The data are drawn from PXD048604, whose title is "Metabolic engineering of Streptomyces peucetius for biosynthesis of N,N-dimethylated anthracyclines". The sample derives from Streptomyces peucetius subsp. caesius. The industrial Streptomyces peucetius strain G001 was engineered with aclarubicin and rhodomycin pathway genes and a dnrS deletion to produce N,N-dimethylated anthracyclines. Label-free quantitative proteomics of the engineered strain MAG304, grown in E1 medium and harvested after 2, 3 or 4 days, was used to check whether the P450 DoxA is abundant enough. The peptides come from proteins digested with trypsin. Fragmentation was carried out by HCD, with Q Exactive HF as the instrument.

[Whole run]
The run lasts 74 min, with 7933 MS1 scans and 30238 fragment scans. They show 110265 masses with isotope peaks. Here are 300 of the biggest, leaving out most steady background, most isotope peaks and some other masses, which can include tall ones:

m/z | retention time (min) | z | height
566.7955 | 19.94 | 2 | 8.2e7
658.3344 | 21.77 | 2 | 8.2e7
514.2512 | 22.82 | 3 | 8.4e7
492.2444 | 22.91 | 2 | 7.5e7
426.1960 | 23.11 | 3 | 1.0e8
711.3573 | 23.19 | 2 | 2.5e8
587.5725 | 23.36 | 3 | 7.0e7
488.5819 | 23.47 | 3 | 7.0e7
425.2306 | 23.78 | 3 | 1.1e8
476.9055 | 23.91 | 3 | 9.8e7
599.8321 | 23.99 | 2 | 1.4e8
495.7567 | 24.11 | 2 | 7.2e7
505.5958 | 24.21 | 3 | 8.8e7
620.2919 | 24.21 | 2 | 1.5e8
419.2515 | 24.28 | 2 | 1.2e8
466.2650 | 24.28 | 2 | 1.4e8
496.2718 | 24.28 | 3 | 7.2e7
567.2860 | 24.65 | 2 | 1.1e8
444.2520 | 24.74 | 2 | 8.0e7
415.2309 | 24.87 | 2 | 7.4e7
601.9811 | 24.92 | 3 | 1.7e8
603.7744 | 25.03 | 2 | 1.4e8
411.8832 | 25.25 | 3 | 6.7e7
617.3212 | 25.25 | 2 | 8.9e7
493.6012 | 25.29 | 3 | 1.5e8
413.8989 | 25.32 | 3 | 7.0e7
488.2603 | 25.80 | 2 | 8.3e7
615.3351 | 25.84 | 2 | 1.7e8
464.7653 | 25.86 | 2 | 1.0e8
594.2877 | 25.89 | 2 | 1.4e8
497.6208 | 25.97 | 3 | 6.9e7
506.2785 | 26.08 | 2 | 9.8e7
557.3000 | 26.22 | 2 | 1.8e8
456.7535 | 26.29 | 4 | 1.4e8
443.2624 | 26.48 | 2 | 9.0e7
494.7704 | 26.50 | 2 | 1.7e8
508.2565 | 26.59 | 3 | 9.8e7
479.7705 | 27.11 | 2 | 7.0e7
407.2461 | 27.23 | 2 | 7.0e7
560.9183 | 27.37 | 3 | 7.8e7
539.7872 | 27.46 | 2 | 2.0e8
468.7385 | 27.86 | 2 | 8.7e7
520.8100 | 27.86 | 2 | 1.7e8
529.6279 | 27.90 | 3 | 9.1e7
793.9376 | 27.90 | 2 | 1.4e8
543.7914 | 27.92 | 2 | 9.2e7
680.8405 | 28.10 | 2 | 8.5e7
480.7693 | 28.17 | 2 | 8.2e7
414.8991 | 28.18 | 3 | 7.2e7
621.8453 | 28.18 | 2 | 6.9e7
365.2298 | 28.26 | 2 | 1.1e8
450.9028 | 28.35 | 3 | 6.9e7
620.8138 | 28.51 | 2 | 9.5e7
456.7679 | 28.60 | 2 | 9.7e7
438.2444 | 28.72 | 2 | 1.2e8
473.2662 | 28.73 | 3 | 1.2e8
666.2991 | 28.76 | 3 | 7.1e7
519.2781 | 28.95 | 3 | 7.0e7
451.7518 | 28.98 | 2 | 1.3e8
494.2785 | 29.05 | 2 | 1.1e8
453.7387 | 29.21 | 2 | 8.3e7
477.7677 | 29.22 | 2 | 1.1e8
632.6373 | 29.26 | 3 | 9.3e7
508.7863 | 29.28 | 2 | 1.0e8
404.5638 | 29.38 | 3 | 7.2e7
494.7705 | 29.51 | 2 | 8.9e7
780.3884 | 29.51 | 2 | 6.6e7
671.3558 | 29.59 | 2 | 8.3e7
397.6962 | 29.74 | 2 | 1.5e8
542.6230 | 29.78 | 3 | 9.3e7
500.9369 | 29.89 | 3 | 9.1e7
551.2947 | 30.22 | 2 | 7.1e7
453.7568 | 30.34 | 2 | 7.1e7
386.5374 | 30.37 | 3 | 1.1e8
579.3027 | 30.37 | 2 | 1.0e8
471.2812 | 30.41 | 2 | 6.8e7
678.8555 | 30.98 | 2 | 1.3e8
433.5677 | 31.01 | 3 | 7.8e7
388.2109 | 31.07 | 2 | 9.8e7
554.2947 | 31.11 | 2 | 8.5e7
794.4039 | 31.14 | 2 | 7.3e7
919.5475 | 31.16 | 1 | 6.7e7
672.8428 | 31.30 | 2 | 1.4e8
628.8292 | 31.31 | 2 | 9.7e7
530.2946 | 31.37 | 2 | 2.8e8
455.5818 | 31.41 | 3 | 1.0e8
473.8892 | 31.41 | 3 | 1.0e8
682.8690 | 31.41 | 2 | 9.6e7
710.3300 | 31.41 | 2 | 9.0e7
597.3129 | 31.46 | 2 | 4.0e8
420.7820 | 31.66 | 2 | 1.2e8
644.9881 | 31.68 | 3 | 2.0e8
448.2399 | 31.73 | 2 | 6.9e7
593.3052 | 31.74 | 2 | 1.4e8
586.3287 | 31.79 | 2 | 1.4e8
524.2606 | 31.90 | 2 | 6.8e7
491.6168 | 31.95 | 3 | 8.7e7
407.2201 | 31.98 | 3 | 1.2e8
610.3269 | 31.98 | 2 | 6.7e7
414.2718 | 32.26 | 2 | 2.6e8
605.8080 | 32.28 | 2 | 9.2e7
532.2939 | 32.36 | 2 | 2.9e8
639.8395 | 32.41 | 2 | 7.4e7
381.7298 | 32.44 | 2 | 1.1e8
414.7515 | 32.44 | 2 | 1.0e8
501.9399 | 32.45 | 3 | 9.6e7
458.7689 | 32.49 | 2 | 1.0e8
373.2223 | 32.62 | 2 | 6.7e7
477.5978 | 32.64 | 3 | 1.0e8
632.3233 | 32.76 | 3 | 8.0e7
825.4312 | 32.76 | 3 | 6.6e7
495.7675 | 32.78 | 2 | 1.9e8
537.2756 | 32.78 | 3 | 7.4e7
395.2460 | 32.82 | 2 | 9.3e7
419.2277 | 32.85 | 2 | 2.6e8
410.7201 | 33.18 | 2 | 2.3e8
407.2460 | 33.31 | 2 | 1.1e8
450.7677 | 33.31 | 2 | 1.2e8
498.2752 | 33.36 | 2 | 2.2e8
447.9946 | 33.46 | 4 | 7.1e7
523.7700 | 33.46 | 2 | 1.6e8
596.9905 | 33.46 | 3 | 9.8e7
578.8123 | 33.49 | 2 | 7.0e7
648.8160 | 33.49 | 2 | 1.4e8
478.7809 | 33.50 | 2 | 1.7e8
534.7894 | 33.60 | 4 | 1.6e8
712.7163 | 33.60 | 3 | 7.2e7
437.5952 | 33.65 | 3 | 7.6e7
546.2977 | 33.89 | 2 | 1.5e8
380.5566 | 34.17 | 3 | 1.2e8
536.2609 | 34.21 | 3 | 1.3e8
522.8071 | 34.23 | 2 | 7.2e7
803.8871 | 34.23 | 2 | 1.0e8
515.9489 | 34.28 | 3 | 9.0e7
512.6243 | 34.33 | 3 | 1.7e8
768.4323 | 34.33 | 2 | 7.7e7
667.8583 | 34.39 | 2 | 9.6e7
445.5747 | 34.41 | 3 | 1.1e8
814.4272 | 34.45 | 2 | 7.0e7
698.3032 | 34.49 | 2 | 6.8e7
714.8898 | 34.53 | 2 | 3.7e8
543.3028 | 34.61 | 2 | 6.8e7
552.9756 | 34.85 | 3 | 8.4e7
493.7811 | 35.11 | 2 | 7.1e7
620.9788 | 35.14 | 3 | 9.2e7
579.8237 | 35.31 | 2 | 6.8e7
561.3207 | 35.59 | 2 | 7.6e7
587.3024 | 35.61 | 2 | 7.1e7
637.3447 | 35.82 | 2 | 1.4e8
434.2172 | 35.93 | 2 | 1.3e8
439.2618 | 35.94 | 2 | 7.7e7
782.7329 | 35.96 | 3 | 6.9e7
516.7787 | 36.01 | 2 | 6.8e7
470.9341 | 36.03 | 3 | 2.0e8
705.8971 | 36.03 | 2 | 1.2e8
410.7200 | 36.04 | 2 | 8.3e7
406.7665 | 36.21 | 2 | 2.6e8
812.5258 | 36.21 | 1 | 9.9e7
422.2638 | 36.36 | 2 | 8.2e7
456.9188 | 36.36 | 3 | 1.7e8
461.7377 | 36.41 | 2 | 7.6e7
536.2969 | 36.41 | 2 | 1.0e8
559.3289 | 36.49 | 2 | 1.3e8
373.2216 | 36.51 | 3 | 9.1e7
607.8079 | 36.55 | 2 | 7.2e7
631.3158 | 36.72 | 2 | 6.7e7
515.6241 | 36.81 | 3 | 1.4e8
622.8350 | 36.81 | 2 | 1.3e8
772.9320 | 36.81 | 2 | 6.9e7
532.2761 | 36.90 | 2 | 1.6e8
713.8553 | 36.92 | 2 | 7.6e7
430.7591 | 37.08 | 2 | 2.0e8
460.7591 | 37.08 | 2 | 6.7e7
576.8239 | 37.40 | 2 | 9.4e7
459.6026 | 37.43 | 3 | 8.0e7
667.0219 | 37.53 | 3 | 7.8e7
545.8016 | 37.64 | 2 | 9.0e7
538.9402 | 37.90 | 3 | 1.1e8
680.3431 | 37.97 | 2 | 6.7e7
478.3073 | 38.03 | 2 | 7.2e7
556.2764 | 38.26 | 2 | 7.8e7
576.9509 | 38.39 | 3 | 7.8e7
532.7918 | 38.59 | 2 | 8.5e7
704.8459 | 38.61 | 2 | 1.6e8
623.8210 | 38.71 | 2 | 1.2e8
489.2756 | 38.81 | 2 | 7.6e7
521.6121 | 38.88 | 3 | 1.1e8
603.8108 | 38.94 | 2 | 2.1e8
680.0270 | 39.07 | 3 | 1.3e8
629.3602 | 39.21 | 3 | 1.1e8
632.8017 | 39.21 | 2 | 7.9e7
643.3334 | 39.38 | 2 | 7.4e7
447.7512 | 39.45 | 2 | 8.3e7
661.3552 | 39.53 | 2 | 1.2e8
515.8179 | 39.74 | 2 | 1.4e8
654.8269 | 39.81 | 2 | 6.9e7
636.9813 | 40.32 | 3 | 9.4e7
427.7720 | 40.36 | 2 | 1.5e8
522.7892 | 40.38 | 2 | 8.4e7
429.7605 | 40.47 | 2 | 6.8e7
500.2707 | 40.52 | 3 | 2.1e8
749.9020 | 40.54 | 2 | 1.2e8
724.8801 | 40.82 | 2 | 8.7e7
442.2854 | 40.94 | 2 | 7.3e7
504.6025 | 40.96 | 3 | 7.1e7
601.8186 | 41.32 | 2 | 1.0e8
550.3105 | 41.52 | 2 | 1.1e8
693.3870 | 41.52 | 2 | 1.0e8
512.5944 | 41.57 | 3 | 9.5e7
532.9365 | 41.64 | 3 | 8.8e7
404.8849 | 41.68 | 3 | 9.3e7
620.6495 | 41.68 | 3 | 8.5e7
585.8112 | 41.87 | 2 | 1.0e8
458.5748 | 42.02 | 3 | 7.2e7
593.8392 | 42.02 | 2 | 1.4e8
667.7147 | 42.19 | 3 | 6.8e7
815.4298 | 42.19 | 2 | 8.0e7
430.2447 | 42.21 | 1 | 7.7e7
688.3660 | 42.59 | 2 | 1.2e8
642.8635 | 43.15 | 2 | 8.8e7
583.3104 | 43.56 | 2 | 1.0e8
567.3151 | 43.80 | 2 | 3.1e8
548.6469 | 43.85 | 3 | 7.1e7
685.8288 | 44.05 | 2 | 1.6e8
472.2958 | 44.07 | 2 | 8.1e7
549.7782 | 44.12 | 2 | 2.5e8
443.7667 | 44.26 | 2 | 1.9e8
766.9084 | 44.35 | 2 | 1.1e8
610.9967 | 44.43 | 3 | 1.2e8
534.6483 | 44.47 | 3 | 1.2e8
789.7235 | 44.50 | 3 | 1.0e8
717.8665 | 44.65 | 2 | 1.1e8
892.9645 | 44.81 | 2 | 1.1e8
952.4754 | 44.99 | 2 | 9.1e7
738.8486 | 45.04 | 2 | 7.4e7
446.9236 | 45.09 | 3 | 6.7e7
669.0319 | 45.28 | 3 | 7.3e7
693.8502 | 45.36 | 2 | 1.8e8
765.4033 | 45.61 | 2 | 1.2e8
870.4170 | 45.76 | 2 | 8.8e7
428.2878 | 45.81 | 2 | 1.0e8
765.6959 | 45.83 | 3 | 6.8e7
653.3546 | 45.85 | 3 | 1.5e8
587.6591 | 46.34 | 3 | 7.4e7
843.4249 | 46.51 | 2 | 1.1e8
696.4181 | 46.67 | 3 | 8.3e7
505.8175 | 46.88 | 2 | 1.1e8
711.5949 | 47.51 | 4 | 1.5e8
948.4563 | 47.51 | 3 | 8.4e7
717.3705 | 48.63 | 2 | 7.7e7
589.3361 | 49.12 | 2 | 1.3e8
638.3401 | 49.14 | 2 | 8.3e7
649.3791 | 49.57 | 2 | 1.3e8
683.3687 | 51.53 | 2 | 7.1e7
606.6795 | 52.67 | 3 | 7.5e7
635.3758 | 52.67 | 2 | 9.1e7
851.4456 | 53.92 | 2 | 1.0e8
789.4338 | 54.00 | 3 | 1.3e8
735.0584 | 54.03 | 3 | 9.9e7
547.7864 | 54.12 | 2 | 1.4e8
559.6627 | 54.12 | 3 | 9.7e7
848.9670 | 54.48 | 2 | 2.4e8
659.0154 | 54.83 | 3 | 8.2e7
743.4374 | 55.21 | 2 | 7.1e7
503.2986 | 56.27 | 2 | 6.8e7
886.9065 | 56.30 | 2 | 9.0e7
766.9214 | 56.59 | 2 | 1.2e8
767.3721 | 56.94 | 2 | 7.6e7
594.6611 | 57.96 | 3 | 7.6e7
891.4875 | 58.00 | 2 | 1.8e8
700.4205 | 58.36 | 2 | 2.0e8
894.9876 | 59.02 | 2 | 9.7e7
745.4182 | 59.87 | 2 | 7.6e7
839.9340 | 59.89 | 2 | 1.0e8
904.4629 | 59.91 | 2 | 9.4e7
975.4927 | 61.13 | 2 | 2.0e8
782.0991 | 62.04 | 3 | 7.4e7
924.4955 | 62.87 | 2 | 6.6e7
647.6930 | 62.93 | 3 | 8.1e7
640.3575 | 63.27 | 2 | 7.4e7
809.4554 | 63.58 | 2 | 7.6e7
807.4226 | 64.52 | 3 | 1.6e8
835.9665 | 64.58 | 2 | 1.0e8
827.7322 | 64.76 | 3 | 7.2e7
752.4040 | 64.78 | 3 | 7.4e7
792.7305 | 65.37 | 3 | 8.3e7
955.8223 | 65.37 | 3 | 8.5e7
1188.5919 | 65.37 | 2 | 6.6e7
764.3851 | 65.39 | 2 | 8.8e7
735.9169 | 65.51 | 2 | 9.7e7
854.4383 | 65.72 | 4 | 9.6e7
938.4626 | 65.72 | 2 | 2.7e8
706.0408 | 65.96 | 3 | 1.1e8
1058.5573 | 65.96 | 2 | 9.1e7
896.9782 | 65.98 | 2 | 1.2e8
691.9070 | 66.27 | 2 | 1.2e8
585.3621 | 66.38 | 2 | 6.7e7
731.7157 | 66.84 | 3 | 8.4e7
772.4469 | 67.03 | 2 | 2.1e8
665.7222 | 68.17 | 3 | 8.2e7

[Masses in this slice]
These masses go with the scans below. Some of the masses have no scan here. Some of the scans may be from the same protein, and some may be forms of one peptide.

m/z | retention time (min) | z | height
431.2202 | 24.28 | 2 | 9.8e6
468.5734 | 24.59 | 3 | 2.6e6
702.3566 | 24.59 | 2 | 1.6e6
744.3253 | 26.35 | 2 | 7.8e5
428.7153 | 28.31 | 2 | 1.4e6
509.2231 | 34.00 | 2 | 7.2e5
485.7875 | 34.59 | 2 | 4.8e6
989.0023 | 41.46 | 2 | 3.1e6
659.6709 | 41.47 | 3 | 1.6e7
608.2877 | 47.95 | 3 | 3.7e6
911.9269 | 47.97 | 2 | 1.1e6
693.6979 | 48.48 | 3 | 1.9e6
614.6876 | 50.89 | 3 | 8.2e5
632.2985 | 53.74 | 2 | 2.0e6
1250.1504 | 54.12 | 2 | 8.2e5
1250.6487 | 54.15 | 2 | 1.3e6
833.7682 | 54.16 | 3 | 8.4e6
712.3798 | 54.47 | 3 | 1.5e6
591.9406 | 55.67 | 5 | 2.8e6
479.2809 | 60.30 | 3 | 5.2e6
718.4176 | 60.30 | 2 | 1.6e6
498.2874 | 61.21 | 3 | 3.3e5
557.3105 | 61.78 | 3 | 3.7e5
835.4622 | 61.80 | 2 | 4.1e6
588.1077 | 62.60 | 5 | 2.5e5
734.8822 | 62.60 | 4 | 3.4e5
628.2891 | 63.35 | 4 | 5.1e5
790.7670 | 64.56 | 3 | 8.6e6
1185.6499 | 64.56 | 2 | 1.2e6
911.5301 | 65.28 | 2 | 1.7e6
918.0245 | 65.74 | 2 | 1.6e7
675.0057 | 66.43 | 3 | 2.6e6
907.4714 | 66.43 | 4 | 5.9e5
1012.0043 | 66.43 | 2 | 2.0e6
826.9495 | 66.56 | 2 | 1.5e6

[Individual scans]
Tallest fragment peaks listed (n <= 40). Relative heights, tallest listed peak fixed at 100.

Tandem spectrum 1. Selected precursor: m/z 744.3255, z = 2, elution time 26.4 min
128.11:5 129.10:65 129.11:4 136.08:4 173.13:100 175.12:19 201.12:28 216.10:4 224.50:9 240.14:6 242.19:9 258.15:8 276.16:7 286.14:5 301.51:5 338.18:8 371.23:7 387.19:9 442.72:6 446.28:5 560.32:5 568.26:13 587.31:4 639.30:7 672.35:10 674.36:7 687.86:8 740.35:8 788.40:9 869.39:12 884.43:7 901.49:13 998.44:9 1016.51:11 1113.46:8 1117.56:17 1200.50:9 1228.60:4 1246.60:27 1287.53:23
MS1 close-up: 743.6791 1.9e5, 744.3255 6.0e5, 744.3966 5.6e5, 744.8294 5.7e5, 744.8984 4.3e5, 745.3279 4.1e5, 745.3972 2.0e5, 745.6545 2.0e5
Peaks accounted for:
276.16 y2
568.26 y4
639.30 y5
740.35 y6
869.39 y7
998.44 y8
1113.46 y9
1200.50 y10
1287.53 y11
201.12 b2
129.10 y1-H2O
258.15 y2-H2O
387.19 y3-H2O
173.13 a2
136.08 immonium Y
Candidates: {"SLSSDEETAYEEK": 0.99}

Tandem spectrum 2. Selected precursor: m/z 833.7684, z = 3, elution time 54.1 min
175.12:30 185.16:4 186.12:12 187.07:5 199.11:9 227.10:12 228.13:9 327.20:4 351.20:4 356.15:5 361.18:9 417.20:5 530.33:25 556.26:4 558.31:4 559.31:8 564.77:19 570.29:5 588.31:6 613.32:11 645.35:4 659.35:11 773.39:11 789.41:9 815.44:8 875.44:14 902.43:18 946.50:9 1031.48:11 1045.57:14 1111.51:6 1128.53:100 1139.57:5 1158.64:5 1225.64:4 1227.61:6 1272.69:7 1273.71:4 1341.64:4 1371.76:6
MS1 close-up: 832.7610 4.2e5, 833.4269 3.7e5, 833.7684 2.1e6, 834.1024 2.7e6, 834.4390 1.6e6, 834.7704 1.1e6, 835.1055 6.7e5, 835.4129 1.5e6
Peaks accounted for:
175.12 y1
361.18 y3
588.31 y5
659.35 y6
773.39 y7
902.43 y8
1031.48 y9
1128.53 y10
564.77 y10^2+
1227.61 y11
1341.64 y12
186.12 b2
946.50 b9
1045.57 b10
1158.64 b11
1272.69 b12
1371.76 b13
1111.51 y10-NH3
556.26 y10-NH3^2+
187.07 GE internal
199.11 PE-CO internal
227.10 PE internal
228.13 LN internal
327.20 VLN internal
356.15 PEE internal
Candidates: {"GKVFNTLGEVLNVPEENANIGER": 0.99}

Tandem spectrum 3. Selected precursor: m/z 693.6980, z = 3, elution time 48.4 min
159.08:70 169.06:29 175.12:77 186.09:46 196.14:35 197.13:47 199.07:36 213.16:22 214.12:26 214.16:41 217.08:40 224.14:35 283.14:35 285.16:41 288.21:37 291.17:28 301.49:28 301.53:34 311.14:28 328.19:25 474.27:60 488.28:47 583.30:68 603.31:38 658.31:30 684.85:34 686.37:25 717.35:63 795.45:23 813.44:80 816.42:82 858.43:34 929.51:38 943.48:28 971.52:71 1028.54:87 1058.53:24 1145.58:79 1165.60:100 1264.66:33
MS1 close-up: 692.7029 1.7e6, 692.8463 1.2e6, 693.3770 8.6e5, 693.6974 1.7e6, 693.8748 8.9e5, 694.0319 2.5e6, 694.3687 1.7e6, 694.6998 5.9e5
Peaks accounted for:
175.12 y1
288.21 y2
474.27 y4
603.31 y5
813.44 y7
971.52 y9
1028.54 y10
1264.66 y12
795.45 y15^2+
159.08 b2
1165.60 b12
583.30 b12^2+
199.07 TD-H2O internal
213.16 VL internal
217.08 TD internal
328.19 DVL internal
Candidates: {"TGTDDVLLVHGGTPLEGEIR": 0.99}

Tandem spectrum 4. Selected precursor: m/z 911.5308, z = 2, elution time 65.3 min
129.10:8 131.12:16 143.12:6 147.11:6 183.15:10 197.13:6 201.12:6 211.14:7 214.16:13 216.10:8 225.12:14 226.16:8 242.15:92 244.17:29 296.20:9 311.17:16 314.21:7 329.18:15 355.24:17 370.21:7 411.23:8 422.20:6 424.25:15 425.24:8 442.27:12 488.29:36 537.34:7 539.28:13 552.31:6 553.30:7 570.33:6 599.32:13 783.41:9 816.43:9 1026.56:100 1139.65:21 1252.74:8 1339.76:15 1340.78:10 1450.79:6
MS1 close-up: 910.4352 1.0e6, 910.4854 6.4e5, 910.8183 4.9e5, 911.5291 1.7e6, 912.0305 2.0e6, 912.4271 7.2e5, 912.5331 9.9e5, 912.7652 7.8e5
Peaks accounted for:
147.11 y1
244.17 y2
488.29 y4
816.43 y7
1026.56 y9
1139.65 y10
1252.74 y11
1339.76 y12
242.15 b2
355.24 b3
570.33 b5
129.10 y1-H2O
226.16 y2-H2O
599.32 y5-NH3
1450.79 y13-NH3
225.12 b2-NH3
552.31 b5-H2O
553.30 b5-NH3
214.16 a2
183.15 IP-CO internal
201.12 SL internal
211.14 IP internal
216.10 QS internal
296.20 SLI-H2O internal
311.17 IQS-H2O internal
314.21 SLI internal
329.18 IQS internal
370.21 QIQ internal
411.23 PLAE internal
442.27 IQSL internal
539.28 PLAEQ internal
Candidates: {"LQIQSLIPLAEQPFPK": 0.99}

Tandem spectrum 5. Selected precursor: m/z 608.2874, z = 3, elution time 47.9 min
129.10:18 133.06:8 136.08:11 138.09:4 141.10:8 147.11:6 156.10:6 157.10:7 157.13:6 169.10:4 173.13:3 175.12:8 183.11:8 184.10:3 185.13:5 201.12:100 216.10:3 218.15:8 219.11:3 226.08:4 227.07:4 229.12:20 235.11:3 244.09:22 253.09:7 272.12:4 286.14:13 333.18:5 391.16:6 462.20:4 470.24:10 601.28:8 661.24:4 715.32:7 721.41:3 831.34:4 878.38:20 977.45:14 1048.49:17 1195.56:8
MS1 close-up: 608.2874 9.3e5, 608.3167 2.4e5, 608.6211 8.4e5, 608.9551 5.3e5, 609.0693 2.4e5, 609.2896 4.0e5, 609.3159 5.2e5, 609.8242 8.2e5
Peaks accounted for:
147.11 y1
218.15 y2
333.18 y3
470.24 y4
601.28 y5
715.32 y6
878.38 y7
977.45 y8
1048.49 y9
1195.56 y10
229.12 b2
286.14 b3
129.10 y1-H2O
201.12 a2
157.10 GV internal
216.10 DQ-CO internal
219.11 FA internal
244.09 DQ internal
253.09 HD internal
272.12 GVD internal
391.16 DQF internal
462.20 DQFA internal
136.08 immonium Y
Candidates: {"DLGVDQFAVYNMHDAK": 0.99}

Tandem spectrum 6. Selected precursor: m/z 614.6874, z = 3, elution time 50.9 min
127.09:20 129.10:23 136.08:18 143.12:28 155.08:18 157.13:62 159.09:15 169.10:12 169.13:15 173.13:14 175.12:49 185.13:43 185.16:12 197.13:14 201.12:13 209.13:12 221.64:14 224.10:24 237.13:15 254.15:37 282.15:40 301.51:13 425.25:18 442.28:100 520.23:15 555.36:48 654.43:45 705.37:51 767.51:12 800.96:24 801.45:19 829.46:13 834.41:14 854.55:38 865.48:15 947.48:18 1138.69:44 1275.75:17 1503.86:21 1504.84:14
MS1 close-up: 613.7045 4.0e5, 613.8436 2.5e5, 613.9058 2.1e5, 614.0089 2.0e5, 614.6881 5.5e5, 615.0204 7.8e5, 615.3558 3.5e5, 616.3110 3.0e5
Peaks accounted for:
175.12 y1
442.28 y4
221.64 y4^2+
555.36 y5
654.43 y6
767.51 y7
854.55 y8
1138.69 y11
1275.75 y12
1503.86 y14
800.96 y15^2+
829.46 y16^2+
185.13 b2
425.25 y4-NH3
157.13 a2
127.09 GP-CO internal
155.08 GP internal
169.13 PV-CO internal
173.13 SL-CO internal
197.13 PV internal
201.12 SL internal
520.23 PPMHG internal
Candidates: {"IAGPPMHGQVSLVLPVAR": 0.99}

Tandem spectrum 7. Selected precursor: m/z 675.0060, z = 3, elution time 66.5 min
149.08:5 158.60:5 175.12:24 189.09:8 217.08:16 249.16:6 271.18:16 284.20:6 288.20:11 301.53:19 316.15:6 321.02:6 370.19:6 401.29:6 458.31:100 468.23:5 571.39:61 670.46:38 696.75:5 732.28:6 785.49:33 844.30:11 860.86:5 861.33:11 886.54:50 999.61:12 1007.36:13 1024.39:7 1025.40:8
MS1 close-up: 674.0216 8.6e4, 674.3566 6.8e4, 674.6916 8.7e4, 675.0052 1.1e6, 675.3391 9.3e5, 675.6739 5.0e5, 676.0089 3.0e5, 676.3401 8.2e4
Peaks accounted for:
175.12 y1
288.20 y2
401.29 y3
458.31 y4
571.39 y5
670.46 y6
785.49 y7
886.54 y8
999.61 y9
217.08 b2
732.28 b7
861.33 b8
1024.39 b9
271.18 y2-NH3
844.30 b8-NH3
1007.36 b9-NH3
189.09 a2
284.20 LGI internal
316.15 TDV internal
Candidates: {"TDNSQGEEYLTDVLGILR": 0.99}

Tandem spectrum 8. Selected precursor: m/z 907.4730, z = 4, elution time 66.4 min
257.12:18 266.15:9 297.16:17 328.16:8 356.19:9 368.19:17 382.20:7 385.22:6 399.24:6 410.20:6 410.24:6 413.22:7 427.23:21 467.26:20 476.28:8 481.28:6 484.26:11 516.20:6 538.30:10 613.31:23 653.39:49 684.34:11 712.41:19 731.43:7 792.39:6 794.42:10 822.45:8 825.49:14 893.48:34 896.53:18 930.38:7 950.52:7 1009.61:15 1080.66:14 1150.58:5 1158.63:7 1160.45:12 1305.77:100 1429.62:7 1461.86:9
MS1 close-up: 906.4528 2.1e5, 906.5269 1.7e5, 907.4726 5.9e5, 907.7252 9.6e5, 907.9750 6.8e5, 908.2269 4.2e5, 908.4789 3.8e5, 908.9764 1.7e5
Peaks accounted for:
476.28 y4
712.41 y6
825.49 y7
896.53 y8
1009.61 y9
1080.66 y10
1305.77 y12
653.39 y12^2+
1461.86 y14
731.43 y14^2+
257.12 b3
356.19 b4
427.23 b5
794.42 b9
893.48 b10
1158.63 b13
410.20 b5-NH3
399.24 a5
266.15 PPA internal
297.16 PQA internal
368.19 PAAQ internal
413.22 PPAF internal
467.26 PAAQV internal
481.28 PQALA internal
484.26 PPAFA internal
Candidates: {"AGQVAPAAQVPPAFAEAMDDDLGVPQALAIVHTTVR": 0.90}

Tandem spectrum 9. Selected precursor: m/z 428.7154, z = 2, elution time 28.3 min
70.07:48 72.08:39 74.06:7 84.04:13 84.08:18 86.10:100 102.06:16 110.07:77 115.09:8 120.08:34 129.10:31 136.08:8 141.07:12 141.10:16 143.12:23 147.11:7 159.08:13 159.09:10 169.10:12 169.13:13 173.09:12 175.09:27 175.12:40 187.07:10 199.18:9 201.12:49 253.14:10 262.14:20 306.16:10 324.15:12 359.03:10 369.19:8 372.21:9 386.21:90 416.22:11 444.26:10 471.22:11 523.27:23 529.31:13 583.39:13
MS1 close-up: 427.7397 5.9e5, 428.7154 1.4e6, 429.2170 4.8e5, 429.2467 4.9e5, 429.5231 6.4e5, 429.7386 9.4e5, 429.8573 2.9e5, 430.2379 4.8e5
Peaks accounted for:
175.12 y1
386.21 y4
523.27 y5
262.14 y5^2+
471.22 b3
369.19 y4-NH3
306.16 a2
324.15 WH internal
70.07 immonium P
110.07 immonium H
120.08 immonium F
159.09 immonium W
Candidates: {"FWHPGGR": 0.75}

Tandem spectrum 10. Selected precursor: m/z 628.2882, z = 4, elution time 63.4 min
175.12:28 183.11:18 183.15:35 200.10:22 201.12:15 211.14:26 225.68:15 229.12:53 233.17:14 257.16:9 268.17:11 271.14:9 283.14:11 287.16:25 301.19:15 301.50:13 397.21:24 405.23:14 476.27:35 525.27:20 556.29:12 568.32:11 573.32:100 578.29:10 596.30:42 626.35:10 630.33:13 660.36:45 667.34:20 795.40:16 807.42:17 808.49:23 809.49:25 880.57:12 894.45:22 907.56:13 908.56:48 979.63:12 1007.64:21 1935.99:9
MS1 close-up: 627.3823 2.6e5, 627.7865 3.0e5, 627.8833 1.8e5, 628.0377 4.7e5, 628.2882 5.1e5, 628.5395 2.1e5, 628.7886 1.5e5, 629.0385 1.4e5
Peaks accounted for: none made
Candidates: none found

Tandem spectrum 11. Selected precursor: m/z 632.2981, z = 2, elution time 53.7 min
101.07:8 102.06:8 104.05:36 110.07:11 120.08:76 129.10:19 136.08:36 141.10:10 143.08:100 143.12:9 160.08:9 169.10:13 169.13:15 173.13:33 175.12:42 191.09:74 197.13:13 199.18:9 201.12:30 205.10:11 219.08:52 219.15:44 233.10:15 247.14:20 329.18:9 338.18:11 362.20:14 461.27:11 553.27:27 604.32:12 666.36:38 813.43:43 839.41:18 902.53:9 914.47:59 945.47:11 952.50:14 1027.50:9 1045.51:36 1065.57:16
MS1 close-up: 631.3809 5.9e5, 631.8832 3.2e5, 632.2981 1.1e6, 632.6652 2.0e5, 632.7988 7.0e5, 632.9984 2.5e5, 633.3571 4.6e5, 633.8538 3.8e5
Peaks accounted for:
175.12 y1
338.18 y2
553.27 y4
666.36 y5
813.43 y6
914.47 y7
1045.51 y8
219.08 b2
1027.50 y8-H2O
191.09 a2
205.10 MT-CO internal
233.10 MT internal
329.18 LNT internal
362.20 TFL internal
104.05 immonium M
120.08 immonium F
136.08 immonium Y
Candidates: {"SMMTFLNTYR": 0.99}

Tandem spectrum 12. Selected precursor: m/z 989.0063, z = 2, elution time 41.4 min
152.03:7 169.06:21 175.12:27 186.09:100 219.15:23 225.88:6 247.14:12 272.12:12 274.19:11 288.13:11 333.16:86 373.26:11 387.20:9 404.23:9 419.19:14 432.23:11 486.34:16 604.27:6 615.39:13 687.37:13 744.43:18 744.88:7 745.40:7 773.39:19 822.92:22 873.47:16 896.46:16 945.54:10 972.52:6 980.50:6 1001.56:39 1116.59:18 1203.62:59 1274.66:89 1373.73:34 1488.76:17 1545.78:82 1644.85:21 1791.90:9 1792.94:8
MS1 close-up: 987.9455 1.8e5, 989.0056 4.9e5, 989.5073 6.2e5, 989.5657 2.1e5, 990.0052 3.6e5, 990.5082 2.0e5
Peaks accounted for:
175.12 y1
274.19 y2
373.26 y3
486.34 y4
615.39 y5
744.43 y6
873.47 y7
1001.56 y8
1116.59 y9
1203.62 y10
1274.66 y11
1373.73 y12
687.37 y12^2+
1488.76 y13
744.88 y13^2+
1545.78 y14
773.39 y14^2+
1644.85 y15
822.92 y15^2+
1791.90 y16
896.46 y16^2+
186.09 b2
333.16 b3
432.23 b4
604.27 b6
169.06 b2-NH3
404.23 a4
980.50 precursor-NH3^2+
219.15 FV-CO internal
247.14 FV internal
272.12 VGD internal
419.19 FVGD internal
Candidates: {"GQFVGDVASDKEEELVVR": 0.99}

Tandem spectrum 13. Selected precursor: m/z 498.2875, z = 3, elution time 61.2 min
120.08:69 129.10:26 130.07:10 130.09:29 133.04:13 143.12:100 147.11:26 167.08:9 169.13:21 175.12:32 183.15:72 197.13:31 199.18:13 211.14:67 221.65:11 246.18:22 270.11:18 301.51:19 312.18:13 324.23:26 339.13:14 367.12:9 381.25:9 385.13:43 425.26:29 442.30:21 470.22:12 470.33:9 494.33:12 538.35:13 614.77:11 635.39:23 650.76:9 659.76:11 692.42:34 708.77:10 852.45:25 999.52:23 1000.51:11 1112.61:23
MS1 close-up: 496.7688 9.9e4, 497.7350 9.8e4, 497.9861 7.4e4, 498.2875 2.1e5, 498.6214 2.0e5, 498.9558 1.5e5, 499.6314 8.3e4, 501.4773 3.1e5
Peaks accounted for:
175.12 y1
312.18 y2
425.26 y3
538.35 y4
635.39 y5
692.42 y6
852.45 y7
999.52 y8
1112.61 y9
381.25 b3
494.33 b4
143.12 a1
183.15 PI-CO internal
211.14 PI internal
324.23 PIL internal
120.08 immonium F
133.04 immonium C(cam)
Candidates: {"(+57.02)-IPILFC(+57.02)GPLLHR": 0.50}

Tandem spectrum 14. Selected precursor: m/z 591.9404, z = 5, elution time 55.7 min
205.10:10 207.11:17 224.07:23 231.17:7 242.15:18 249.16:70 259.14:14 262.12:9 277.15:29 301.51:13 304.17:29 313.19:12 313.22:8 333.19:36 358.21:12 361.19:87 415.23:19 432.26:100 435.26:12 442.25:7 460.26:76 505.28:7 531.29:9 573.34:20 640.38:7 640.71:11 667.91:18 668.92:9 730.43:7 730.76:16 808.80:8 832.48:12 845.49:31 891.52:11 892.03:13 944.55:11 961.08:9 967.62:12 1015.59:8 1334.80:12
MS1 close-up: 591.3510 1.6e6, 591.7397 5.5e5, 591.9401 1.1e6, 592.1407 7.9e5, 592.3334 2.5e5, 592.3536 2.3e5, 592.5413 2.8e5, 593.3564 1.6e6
Peaks accounted for: none made
Candidates: no peptide assigned

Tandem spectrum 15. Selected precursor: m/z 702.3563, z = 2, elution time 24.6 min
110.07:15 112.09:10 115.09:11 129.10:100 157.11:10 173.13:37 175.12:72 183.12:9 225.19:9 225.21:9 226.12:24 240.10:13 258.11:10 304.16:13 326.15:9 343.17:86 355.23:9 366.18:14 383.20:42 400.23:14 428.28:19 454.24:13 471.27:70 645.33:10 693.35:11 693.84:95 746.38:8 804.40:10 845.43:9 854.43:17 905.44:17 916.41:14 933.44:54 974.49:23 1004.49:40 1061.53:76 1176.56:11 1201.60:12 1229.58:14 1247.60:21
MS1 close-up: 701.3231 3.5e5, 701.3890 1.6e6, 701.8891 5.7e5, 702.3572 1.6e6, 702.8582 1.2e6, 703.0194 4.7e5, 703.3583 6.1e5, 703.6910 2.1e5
Peaks accounted for:
175.12 y1
400.23 y3
471.27 y4
1061.53 y9
1176.56 y10
1247.60 y11
343.17 b3
804.40 b7
933.44 b8
1004.49 b9
1229.58 b11
157.11 y1-H2O
383.20 y3-NH3
454.24 y4-NH3
326.15 b3-NH3
916.41 b8-NH3
905.44 a8
1201.60 a11
693.35 precursor-H2O^2+
693.84 precursor-NH3^2+
226.12 PQ internal
112.09 immonium R-NH3
Candidates: {"RADGQYLEAPQR": 0.99}

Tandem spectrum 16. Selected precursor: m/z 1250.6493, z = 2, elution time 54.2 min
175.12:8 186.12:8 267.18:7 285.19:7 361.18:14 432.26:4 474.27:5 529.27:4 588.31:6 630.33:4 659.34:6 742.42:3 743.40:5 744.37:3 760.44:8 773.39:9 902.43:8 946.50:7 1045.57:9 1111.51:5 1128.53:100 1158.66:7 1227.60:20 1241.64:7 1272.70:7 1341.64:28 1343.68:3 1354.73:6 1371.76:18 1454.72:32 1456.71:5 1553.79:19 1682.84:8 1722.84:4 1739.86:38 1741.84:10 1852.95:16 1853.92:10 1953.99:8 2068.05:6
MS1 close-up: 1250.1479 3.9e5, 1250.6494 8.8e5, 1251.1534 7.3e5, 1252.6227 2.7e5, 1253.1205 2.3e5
Peaks accounted for:
175.12 y1
361.18 y3
474.27 y4
588.31 y5
659.34 y6
773.39 y7
902.43 y8
1128.53 y10
1227.60 y11
1341.64 y12
1454.72 y13
1553.79 y14
1682.84 y15
1739.86 y16
1852.95 y17
1953.99 y18
2068.05 y19
186.12 b2
285.19 b3
432.26 b4
760.44 b7
946.50 b9
1045.57 b10
1158.66 b11
1272.70 b12
1371.76 b13
1111.51 y10-NH3
1722.84 y16-NH3
267.18 b3-H2O
529.27 b5-NH3
630.33 b6-NH3
742.42 b7-H2O
743.40 b7-NH3
1354.73 b13-NH3
1241.64 precursor-NH3^2+
Candidates: {"GKVFNTLGEVLNVPEENANIGER at M+1": 0.99}

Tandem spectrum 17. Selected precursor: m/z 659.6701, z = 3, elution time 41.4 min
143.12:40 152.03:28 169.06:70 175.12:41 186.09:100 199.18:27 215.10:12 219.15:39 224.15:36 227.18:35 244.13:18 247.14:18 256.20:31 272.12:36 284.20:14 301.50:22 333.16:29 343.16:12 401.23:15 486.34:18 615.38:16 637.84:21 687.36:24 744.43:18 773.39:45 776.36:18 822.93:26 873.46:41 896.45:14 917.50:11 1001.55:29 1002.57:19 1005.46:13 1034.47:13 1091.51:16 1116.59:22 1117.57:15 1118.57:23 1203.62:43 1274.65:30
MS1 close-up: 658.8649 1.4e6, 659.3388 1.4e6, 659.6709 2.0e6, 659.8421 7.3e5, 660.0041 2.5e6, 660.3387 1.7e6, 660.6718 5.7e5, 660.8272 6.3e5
The same neutral mass as scan 12, in a different charge state and at about the same time. Shared peaks include that scan's y8, y9, y10, y11, y12^2+, y14^2+, y15^2+ and y16^2+.
Peaks accounted for:
175.12 y1
486.34 y4
615.38 y5
744.43 y6
873.46 y7
1001.55 y8
1116.59 y9
1203.62 y10
1274.65 y11
637.84 y11^2+
687.36 y12^2+
773.39 y14^2+
822.93 y15^2+
896.45 y16^2+
186.09 b2
333.16 b3
169.06 b2-NH3
215.10 DV internal
219.15 FV-CO internal
244.13 DK internal
247.14 FV internal
272.12 VGD internal
343.16 GDVA internal
Candidates: {"GQFVGDVASDKEEELVVR": 0.99}

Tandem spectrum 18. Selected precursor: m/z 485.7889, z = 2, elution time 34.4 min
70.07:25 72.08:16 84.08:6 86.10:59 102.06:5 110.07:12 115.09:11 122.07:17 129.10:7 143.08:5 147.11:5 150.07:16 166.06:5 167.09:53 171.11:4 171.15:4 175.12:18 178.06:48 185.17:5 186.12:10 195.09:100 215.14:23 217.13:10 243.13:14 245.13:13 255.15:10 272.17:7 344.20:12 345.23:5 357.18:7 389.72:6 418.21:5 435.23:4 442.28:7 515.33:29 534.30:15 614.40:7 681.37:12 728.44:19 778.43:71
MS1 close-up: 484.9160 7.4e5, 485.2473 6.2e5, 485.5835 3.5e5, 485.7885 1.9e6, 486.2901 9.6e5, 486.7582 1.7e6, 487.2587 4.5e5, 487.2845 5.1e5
Peaks accounted for:
175.12 y1
345.23 y3
515.33 y5
614.40 y6
728.44 y7
243.13 b2
357.18 b3
215.14 a2
72.08 immonium V
86.10 immonium L/I
102.06 immonium E
Candidates: {"LENVGIAVR": 0.99}

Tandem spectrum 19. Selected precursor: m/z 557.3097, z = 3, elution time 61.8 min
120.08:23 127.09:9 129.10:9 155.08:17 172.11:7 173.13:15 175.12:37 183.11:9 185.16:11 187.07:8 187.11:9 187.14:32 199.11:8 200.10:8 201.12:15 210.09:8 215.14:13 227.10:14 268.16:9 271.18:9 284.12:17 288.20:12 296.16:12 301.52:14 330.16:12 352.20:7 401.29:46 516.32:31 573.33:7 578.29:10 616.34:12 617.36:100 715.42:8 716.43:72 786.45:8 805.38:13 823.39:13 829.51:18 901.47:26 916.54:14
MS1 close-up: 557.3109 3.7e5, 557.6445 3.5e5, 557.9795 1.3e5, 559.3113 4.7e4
Peaks accounted for:
175.12 y1
288.20 y2
401.29 y3
516.32 y4
617.36 y5
716.43 y6
829.51 y7
916.54 y8
200.10 b2
271.18 y2-NH3
296.16 b3-NH3
352.20 b4-H2O
578.29 b6-H2O
823.39 b9-H2O
172.11 a2
127.09 GP-CO internal
155.08 GP internal
173.13 SL-CO internal
183.11 SL-H2O internal
187.07 EG internal
199.11 PE-CO internal
201.12 SL internal
227.10 PE internal
268.16 LGP internal
284.12 GPE internal
330.16 TDI internal
Candidates: {"QALGPEGTSLVTDILR": 0.99}

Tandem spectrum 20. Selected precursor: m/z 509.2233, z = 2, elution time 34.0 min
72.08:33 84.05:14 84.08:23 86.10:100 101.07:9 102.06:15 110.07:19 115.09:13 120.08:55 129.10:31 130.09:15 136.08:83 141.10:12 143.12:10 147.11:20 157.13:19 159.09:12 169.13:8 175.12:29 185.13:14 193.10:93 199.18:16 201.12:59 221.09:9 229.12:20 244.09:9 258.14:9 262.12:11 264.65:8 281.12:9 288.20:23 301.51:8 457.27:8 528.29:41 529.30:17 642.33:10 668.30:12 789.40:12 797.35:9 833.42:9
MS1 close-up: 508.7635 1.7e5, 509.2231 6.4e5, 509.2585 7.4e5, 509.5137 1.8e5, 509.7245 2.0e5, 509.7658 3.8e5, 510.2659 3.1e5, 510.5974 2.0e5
Peaks accounted for:
147.11 y1
668.30 y5
797.35 y6
221.09 b2
129.10 y1-H2O
130.09 y1-NH3
258.14 y2-H2O
193.10 a2
84.05 immonium E-H2O
84.08 immonium K-NH3
102.06 immonium E
120.08 immonium F
136.08 immonium Y
Candidates: {"GYENFMEK": 0.90}

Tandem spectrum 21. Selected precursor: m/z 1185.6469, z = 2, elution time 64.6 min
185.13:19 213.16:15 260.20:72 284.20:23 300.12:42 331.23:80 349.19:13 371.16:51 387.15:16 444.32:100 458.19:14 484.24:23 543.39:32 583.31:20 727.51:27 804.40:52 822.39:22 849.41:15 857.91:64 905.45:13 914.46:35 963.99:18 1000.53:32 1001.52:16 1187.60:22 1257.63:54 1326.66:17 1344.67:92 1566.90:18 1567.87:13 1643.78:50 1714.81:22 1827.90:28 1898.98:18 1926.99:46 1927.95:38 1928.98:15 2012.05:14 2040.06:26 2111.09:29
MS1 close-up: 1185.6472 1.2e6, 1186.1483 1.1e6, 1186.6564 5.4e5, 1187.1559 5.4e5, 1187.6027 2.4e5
Peaks accounted for:
260.20 y2
331.23 y3
444.32 y4
543.39 y5
727.51 y7
1566.90 y15
804.40 b8
1000.53 b10
1257.63 b12
1344.67 b13
1643.78 b16
822.39 b16^2+
1714.81 b17
857.91 b17^2+
1827.90 b18
914.46 b18^2+
1926.99 b19
963.99 b19^2+
2040.06 b20
2111.09 b21
1326.66 b13-H2O
905.45 b18-H2O^2+
1898.98 a19
2012.05 a20
185.13 AL internal
213.16 LV internal
284.20 ALV internal
300.12 PSD internal
371.16 PSDA internal
387.15 SPSD internal
484.24 PSDAL internal
583.31 PSDALV internal
Candidates: {"TAGFAEARPVWASPSDALVLALK": 0.90}

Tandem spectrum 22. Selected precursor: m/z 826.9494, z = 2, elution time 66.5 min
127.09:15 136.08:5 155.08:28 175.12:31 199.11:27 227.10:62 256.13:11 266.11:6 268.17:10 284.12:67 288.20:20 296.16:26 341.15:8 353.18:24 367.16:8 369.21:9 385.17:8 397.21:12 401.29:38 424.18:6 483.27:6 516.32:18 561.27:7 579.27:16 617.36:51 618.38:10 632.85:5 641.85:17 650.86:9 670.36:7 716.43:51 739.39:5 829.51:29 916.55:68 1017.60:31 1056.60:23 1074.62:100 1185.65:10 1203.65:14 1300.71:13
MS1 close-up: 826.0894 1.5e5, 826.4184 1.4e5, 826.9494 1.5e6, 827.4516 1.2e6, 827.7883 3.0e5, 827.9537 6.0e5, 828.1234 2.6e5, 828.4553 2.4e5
Against scan 19, this peptide measures about 17.02 Da lighter. The peaks in common include that scan's y1, y2, y3, y4, y5, y6, y7 and y8.
Peaks accounted for:
175.12 y1
288.20 y2
401.29 y3
516.32 y4
617.36 y5
716.43 y6
829.51 y7
916.55 y8
1017.60 y9
1074.62 y10
1203.65 y11
1300.71 y12
650.86 y12^2+
296.16 b3
353.18 b4
579.27 b6
1056.60 y10-H2O
1185.65 y11-H2O
641.85 y12-H2O^2+
670.36 y13-H2O^2+
561.27 b6-H2O
155.08 a2
268.17 a3
199.11 PE-CO internal
227.10 PE internal
266.11 GPE-H2O internal
284.12 GPE internal
341.15 GPEG internal
385.17 PEGT internal
397.21 LGPE internal
Candidates: {"(-17.03)-QALGPEGTSLVTDILR": 0.99}

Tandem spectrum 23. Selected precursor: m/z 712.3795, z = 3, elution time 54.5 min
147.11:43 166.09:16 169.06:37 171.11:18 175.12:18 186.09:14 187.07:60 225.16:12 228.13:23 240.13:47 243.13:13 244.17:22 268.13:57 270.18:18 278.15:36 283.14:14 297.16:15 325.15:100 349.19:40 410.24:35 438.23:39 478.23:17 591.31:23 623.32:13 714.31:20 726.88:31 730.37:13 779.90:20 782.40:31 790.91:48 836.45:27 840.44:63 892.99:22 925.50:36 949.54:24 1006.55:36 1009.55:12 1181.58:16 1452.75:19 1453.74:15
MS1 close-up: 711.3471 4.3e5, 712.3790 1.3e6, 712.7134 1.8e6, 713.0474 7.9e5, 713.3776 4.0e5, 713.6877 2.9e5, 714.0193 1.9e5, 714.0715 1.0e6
Peaks accounted for:
147.11 y1
278.15 y2
349.19 y3
478.23 y4
1009.55 y8
1452.75 y13
726.88 y13^2+
790.91 y14^2+
840.44 y15^2+
925.50 y17^2+
187.07 b2
782.40 y14-NH3^2+
169.06 b2-H2O
268.13 b3-H2O
325.15 b4-H2O
438.23 b5-H2O
171.11 GL internal
228.13 VQ internal
243.13 LE internal
270.18 VGL internal
Candidates: {"EGVGLVQTAVGDRYVLEAMK": 0.99}

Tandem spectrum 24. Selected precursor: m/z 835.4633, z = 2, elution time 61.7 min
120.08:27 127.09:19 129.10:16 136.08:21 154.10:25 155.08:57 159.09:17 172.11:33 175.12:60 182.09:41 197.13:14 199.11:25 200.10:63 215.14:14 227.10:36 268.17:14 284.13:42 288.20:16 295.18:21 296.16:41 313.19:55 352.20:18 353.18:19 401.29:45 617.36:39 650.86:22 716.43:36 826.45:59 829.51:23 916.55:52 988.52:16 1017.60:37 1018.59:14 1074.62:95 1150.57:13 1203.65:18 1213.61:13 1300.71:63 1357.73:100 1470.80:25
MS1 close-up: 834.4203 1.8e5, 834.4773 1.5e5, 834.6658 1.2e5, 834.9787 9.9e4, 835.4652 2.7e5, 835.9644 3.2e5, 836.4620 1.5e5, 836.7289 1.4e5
The same neutral mass as scan 19, at another charge and at about the same time. Recurring here: that scan's b2, y1, y2, y3, y5, y6, y7 and y8.
Peaks accounted for:
175.12 y1
288.20 y2
401.29 y3
617.36 y5
716.43 y6
829.51 y7
916.55 y8
1017.60 y9
1074.62 y10
1203.65 y11
1300.71 y12
650.86 y12^2+
1357.73 y13
200.10 b2
313.19 b3
182.09 b2-H2O
295.18 b3-H2O
296.16 b3-NH3
352.20 b4-H2O
353.18 b4-NH3
172.11 a2
826.45 precursor-H2O^2+
127.09 GP-CO internal
155.08 GP internal
199.11 PE-CO internal
227.10 PE internal
268.17 LGP internal
284.13 GPE internal
Candidates: {"QALGPEGTSLVTDILR": 0.99}

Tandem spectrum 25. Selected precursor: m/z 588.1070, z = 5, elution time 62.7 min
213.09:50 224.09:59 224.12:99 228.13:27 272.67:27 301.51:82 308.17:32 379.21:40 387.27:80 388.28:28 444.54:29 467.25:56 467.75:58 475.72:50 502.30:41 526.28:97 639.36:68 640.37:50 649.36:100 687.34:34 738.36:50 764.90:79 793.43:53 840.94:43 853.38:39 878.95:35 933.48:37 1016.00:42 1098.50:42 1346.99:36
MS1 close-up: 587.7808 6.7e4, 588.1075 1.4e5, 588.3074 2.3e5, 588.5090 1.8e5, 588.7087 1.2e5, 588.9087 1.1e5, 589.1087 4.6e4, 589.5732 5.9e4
Peaks accounted for:
387.27 y3
502.30 y4
649.36 y5
933.48 y7
467.25 y7^2+
764.90 y13^2+
878.95 y15^2+
1016.00 y18^2+
308.17 b3
379.21 b4
526.28 b5
639.36 b6
793.43 b8
228.13 GLG internal
467.75 y7^2+ 13C
Candidates: {"LGHAFIPGLGGC(+57.02)DIGGRPIDFHFDVLR": 0.90}

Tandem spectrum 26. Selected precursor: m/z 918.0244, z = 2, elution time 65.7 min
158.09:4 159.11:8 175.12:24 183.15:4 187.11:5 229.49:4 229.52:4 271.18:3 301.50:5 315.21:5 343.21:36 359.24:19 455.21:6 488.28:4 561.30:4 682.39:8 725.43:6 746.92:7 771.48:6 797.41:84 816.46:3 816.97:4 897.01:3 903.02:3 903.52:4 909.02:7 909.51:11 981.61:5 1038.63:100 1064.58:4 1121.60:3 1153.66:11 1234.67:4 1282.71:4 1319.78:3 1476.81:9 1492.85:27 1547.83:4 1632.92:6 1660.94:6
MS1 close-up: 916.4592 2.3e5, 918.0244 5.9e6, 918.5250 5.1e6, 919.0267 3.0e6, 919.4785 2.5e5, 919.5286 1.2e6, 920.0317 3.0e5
Peaks accounted for: none made
Candidates: none found

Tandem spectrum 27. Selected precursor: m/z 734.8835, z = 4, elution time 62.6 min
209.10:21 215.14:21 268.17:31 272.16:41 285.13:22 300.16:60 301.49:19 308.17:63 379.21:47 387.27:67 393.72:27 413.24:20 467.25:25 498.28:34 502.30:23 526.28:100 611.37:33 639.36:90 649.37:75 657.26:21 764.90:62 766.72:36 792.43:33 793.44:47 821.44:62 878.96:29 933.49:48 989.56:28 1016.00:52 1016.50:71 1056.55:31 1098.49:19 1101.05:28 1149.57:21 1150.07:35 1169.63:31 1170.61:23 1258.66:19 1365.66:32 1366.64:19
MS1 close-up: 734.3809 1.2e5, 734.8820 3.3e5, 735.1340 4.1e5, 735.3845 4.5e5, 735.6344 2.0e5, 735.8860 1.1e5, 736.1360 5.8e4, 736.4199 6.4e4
The same neutral mass as scan 25, in a different charge state and at about the same time. Recurring here: that scan's y3, y4, y5, y7, y7^2+, y13^2+, y15^2+ and y18^2+.
Peaks accounted for:
387.27 y3
502.30 y4
649.37 y5
393.72 y6^2+
933.49 y7
467.25 y7^2+
1258.66 y10
764.90 y13^2+
821.44 y14^2+
878.96 y15^2+
1016.00 y18^2+
1101.05 y20^2+
1149.57 y21^2+
766.72 y21^3+
308.17 b3
379.21 b4
526.28 b5
639.36 b6
793.44 b8
498.28 a5
611.37 a6
209.10 HA internal
268.17 IPG internal
285.13 FH internal
1016.50 y18^2+ 13C
1150.07 y21^2+ 13C
Candidates: {"LGHAFIPGLGGC(+57.02)DIGGRPIDFHFDVLR": 0.99}

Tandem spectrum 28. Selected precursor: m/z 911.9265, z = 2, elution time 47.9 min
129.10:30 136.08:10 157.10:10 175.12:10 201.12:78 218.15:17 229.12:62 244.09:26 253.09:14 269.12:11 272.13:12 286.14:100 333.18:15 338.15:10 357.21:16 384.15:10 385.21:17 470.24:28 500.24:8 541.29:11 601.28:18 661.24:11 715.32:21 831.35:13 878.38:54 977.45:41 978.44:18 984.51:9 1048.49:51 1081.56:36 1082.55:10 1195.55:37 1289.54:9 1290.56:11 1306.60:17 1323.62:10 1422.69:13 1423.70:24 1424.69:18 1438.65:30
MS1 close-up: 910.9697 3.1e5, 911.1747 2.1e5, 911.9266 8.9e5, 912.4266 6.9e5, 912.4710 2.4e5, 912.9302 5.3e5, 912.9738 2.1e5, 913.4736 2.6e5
Same neutral mass as scan 5, at another charge and at about the same time. Recurring here: scan 5's y3, y4, y5, y6, y7, y8, y9 and y10.
Peaks accounted for:
218.15 y2
333.18 y3
470.24 y4
601.28 y5
715.32 y6
878.38 y7
977.45 y8
1048.49 y9
1195.55 y10
1323.62 y11
1438.65 y12
229.12 b2
286.14 b3
385.21 b4
500.24 b5
129.10 y1-H2O
1306.60 y11-NH3
201.12 a2
357.21 a4
157.10 GV internal
244.09 DQ internal
253.09 HD internal
272.13 GVD internal
136.08 immonium Y
Candidates: {"DLGVDQFAVYNMHDAK": 0.99}

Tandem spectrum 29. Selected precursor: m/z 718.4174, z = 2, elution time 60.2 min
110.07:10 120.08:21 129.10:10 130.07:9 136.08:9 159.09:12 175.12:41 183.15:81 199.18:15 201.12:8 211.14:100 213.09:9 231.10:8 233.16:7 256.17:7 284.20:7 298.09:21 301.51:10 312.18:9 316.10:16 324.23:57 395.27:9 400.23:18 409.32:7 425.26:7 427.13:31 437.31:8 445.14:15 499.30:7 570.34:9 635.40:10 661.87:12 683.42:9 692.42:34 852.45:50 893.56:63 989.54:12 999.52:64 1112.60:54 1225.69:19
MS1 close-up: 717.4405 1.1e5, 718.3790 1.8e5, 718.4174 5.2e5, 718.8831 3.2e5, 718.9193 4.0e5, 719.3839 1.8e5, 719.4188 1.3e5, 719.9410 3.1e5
Peaks accounted for:
175.12 y1
312.18 y2
425.26 y3
635.40 y5
692.42 y6
852.45 y7
999.52 y8
1112.60 y9
1225.69 y10
661.87 y11^2+
211.14 b2
324.23 b3
437.31 b4
183.15 a2
409.32 a4
110.07 immonium H
120.08 immonium F
Candidates: {"IPILFC(+57.02)GPLLHR": 0.99}

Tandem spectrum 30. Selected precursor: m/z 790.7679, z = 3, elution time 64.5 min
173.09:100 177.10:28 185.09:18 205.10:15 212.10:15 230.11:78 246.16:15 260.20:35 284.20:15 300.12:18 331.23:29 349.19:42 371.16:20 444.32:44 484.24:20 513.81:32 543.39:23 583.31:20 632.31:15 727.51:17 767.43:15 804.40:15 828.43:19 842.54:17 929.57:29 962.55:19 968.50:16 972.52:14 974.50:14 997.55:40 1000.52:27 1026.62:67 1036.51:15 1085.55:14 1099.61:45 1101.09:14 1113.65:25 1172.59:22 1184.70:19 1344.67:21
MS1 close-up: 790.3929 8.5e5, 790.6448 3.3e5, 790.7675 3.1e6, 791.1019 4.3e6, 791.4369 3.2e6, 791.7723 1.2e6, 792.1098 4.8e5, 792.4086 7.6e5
The same neutral mass as scan 21, in a different charge state and at about the same time. Shared peaks include that scan's b8, b10, b13, y2, y3, y4, y5 and y7.
Peaks accounted for:
260.20 y2
331.23 y3
444.32 y4
543.39 y5
727.51 y7
842.54 y8
929.57 y9
1026.62 y10
513.81 y10^2+
1113.65 y11
1184.70 y12
997.55 y19^2+
1099.61 y21^2+
173.09 b2
230.11 b3
804.40 b8
1000.52 b10
1344.67 b13
212.10 b3-H2O
177.10 GF-CO internal
185.09 SP internal
205.10 GF internal
284.20 ALV internal
300.12 PSD internal
371.16 PSDA internal
484.24 PSDAL internal
583.31 PSDALV internal
Candidates: {"TAGFAEARPVWASPSDALVLALK": 0.99}

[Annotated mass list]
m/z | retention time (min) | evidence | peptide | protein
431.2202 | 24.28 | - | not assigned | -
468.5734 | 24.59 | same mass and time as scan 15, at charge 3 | RADGQYLEAPQR | murA
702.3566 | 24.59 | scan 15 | RADGQYLEAPQR | murA
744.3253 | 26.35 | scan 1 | SLSSDEETAYEEK | -
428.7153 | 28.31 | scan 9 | FWHPGGR (uncertain) | murA, if the peptide is right
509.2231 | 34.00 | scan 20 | GYENFMEK | murA
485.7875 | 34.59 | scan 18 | LENVGIAVR | -
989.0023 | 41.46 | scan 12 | GQFVGDVASDKEEELVVR | -
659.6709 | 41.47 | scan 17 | GQFVGDVASDKEEELVVR | -
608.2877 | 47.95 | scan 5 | DLGVDQFAVYNMHDAK | -
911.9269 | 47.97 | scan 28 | DLGVDQFAVYNMHDAK | -
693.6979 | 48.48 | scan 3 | TGTDDVLLVHGGTPLEGEIR | murA
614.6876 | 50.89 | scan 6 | IAGPPMHGQVSLVLPVAR | -
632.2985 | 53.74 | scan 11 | SMMTFLNTYR | murA
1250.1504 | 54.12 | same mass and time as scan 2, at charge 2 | GKVFNTLGEVLNVPEENANIGER | -
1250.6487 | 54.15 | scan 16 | GKVFNTLGEVLNVPEENANIGER at M+1 | -
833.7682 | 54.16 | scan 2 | GKVFNTLGEVLNVPEENANIGER | -
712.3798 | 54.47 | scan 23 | EGVGLVQTAVGDRYVLEAMK | -
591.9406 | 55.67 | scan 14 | not assigned | -
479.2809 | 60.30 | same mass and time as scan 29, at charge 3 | IPILFC(+57.02)GPLLHR | murA
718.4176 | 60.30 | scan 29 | IPILFC(+57.02)GPLLHR | murA
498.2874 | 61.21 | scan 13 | (+57.02)-IPILFC(+57.02)GPLLHR (only a guess) | murA, if the peptide is right
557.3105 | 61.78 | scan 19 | QALGPEGTSLVTDILR | -
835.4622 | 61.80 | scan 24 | QALGPEGTSLVTDILR | -
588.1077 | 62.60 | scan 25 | LGHAFIPGLGGC(+57.02)DIGGRPIDFHFDVLR | murA
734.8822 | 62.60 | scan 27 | LGHAFIPGLGGC(+57.02)DIGGRPIDFHFDVLR | murA
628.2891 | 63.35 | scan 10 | not assigned | -
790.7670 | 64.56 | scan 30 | TAGFAEARPVWASPSDALVLALK | -
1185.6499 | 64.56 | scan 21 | TAGFAEARPVWASPSDALVLALK | -
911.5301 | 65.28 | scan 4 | LQIQSLIPLAEQPFPK | -
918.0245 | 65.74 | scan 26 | not assigned | -
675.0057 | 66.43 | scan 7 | TDNSQGEEYLTDVLGILR | -
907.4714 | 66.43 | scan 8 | AGQVAPAAQVPPAFAEAMDDDLGVPQALAIVHTTVR | -
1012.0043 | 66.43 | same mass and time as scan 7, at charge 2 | TDNSQGEEYLTDVLGILR | -
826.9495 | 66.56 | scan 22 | (-17.03)-QALGPEGTSLVTDILR | -

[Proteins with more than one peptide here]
- Scans 3, 11, 15, 20, 25, 27 and 29: 6 peptides of UDP-N-acetylglucosamine 1-carboxyvinyltransferase (murA, A0ABY6I958). These scans cover residues 2-21, 101-139, 148-159, 267-276 and 423-430 of its 446 residues. Scans 9 and 13 may belong here too.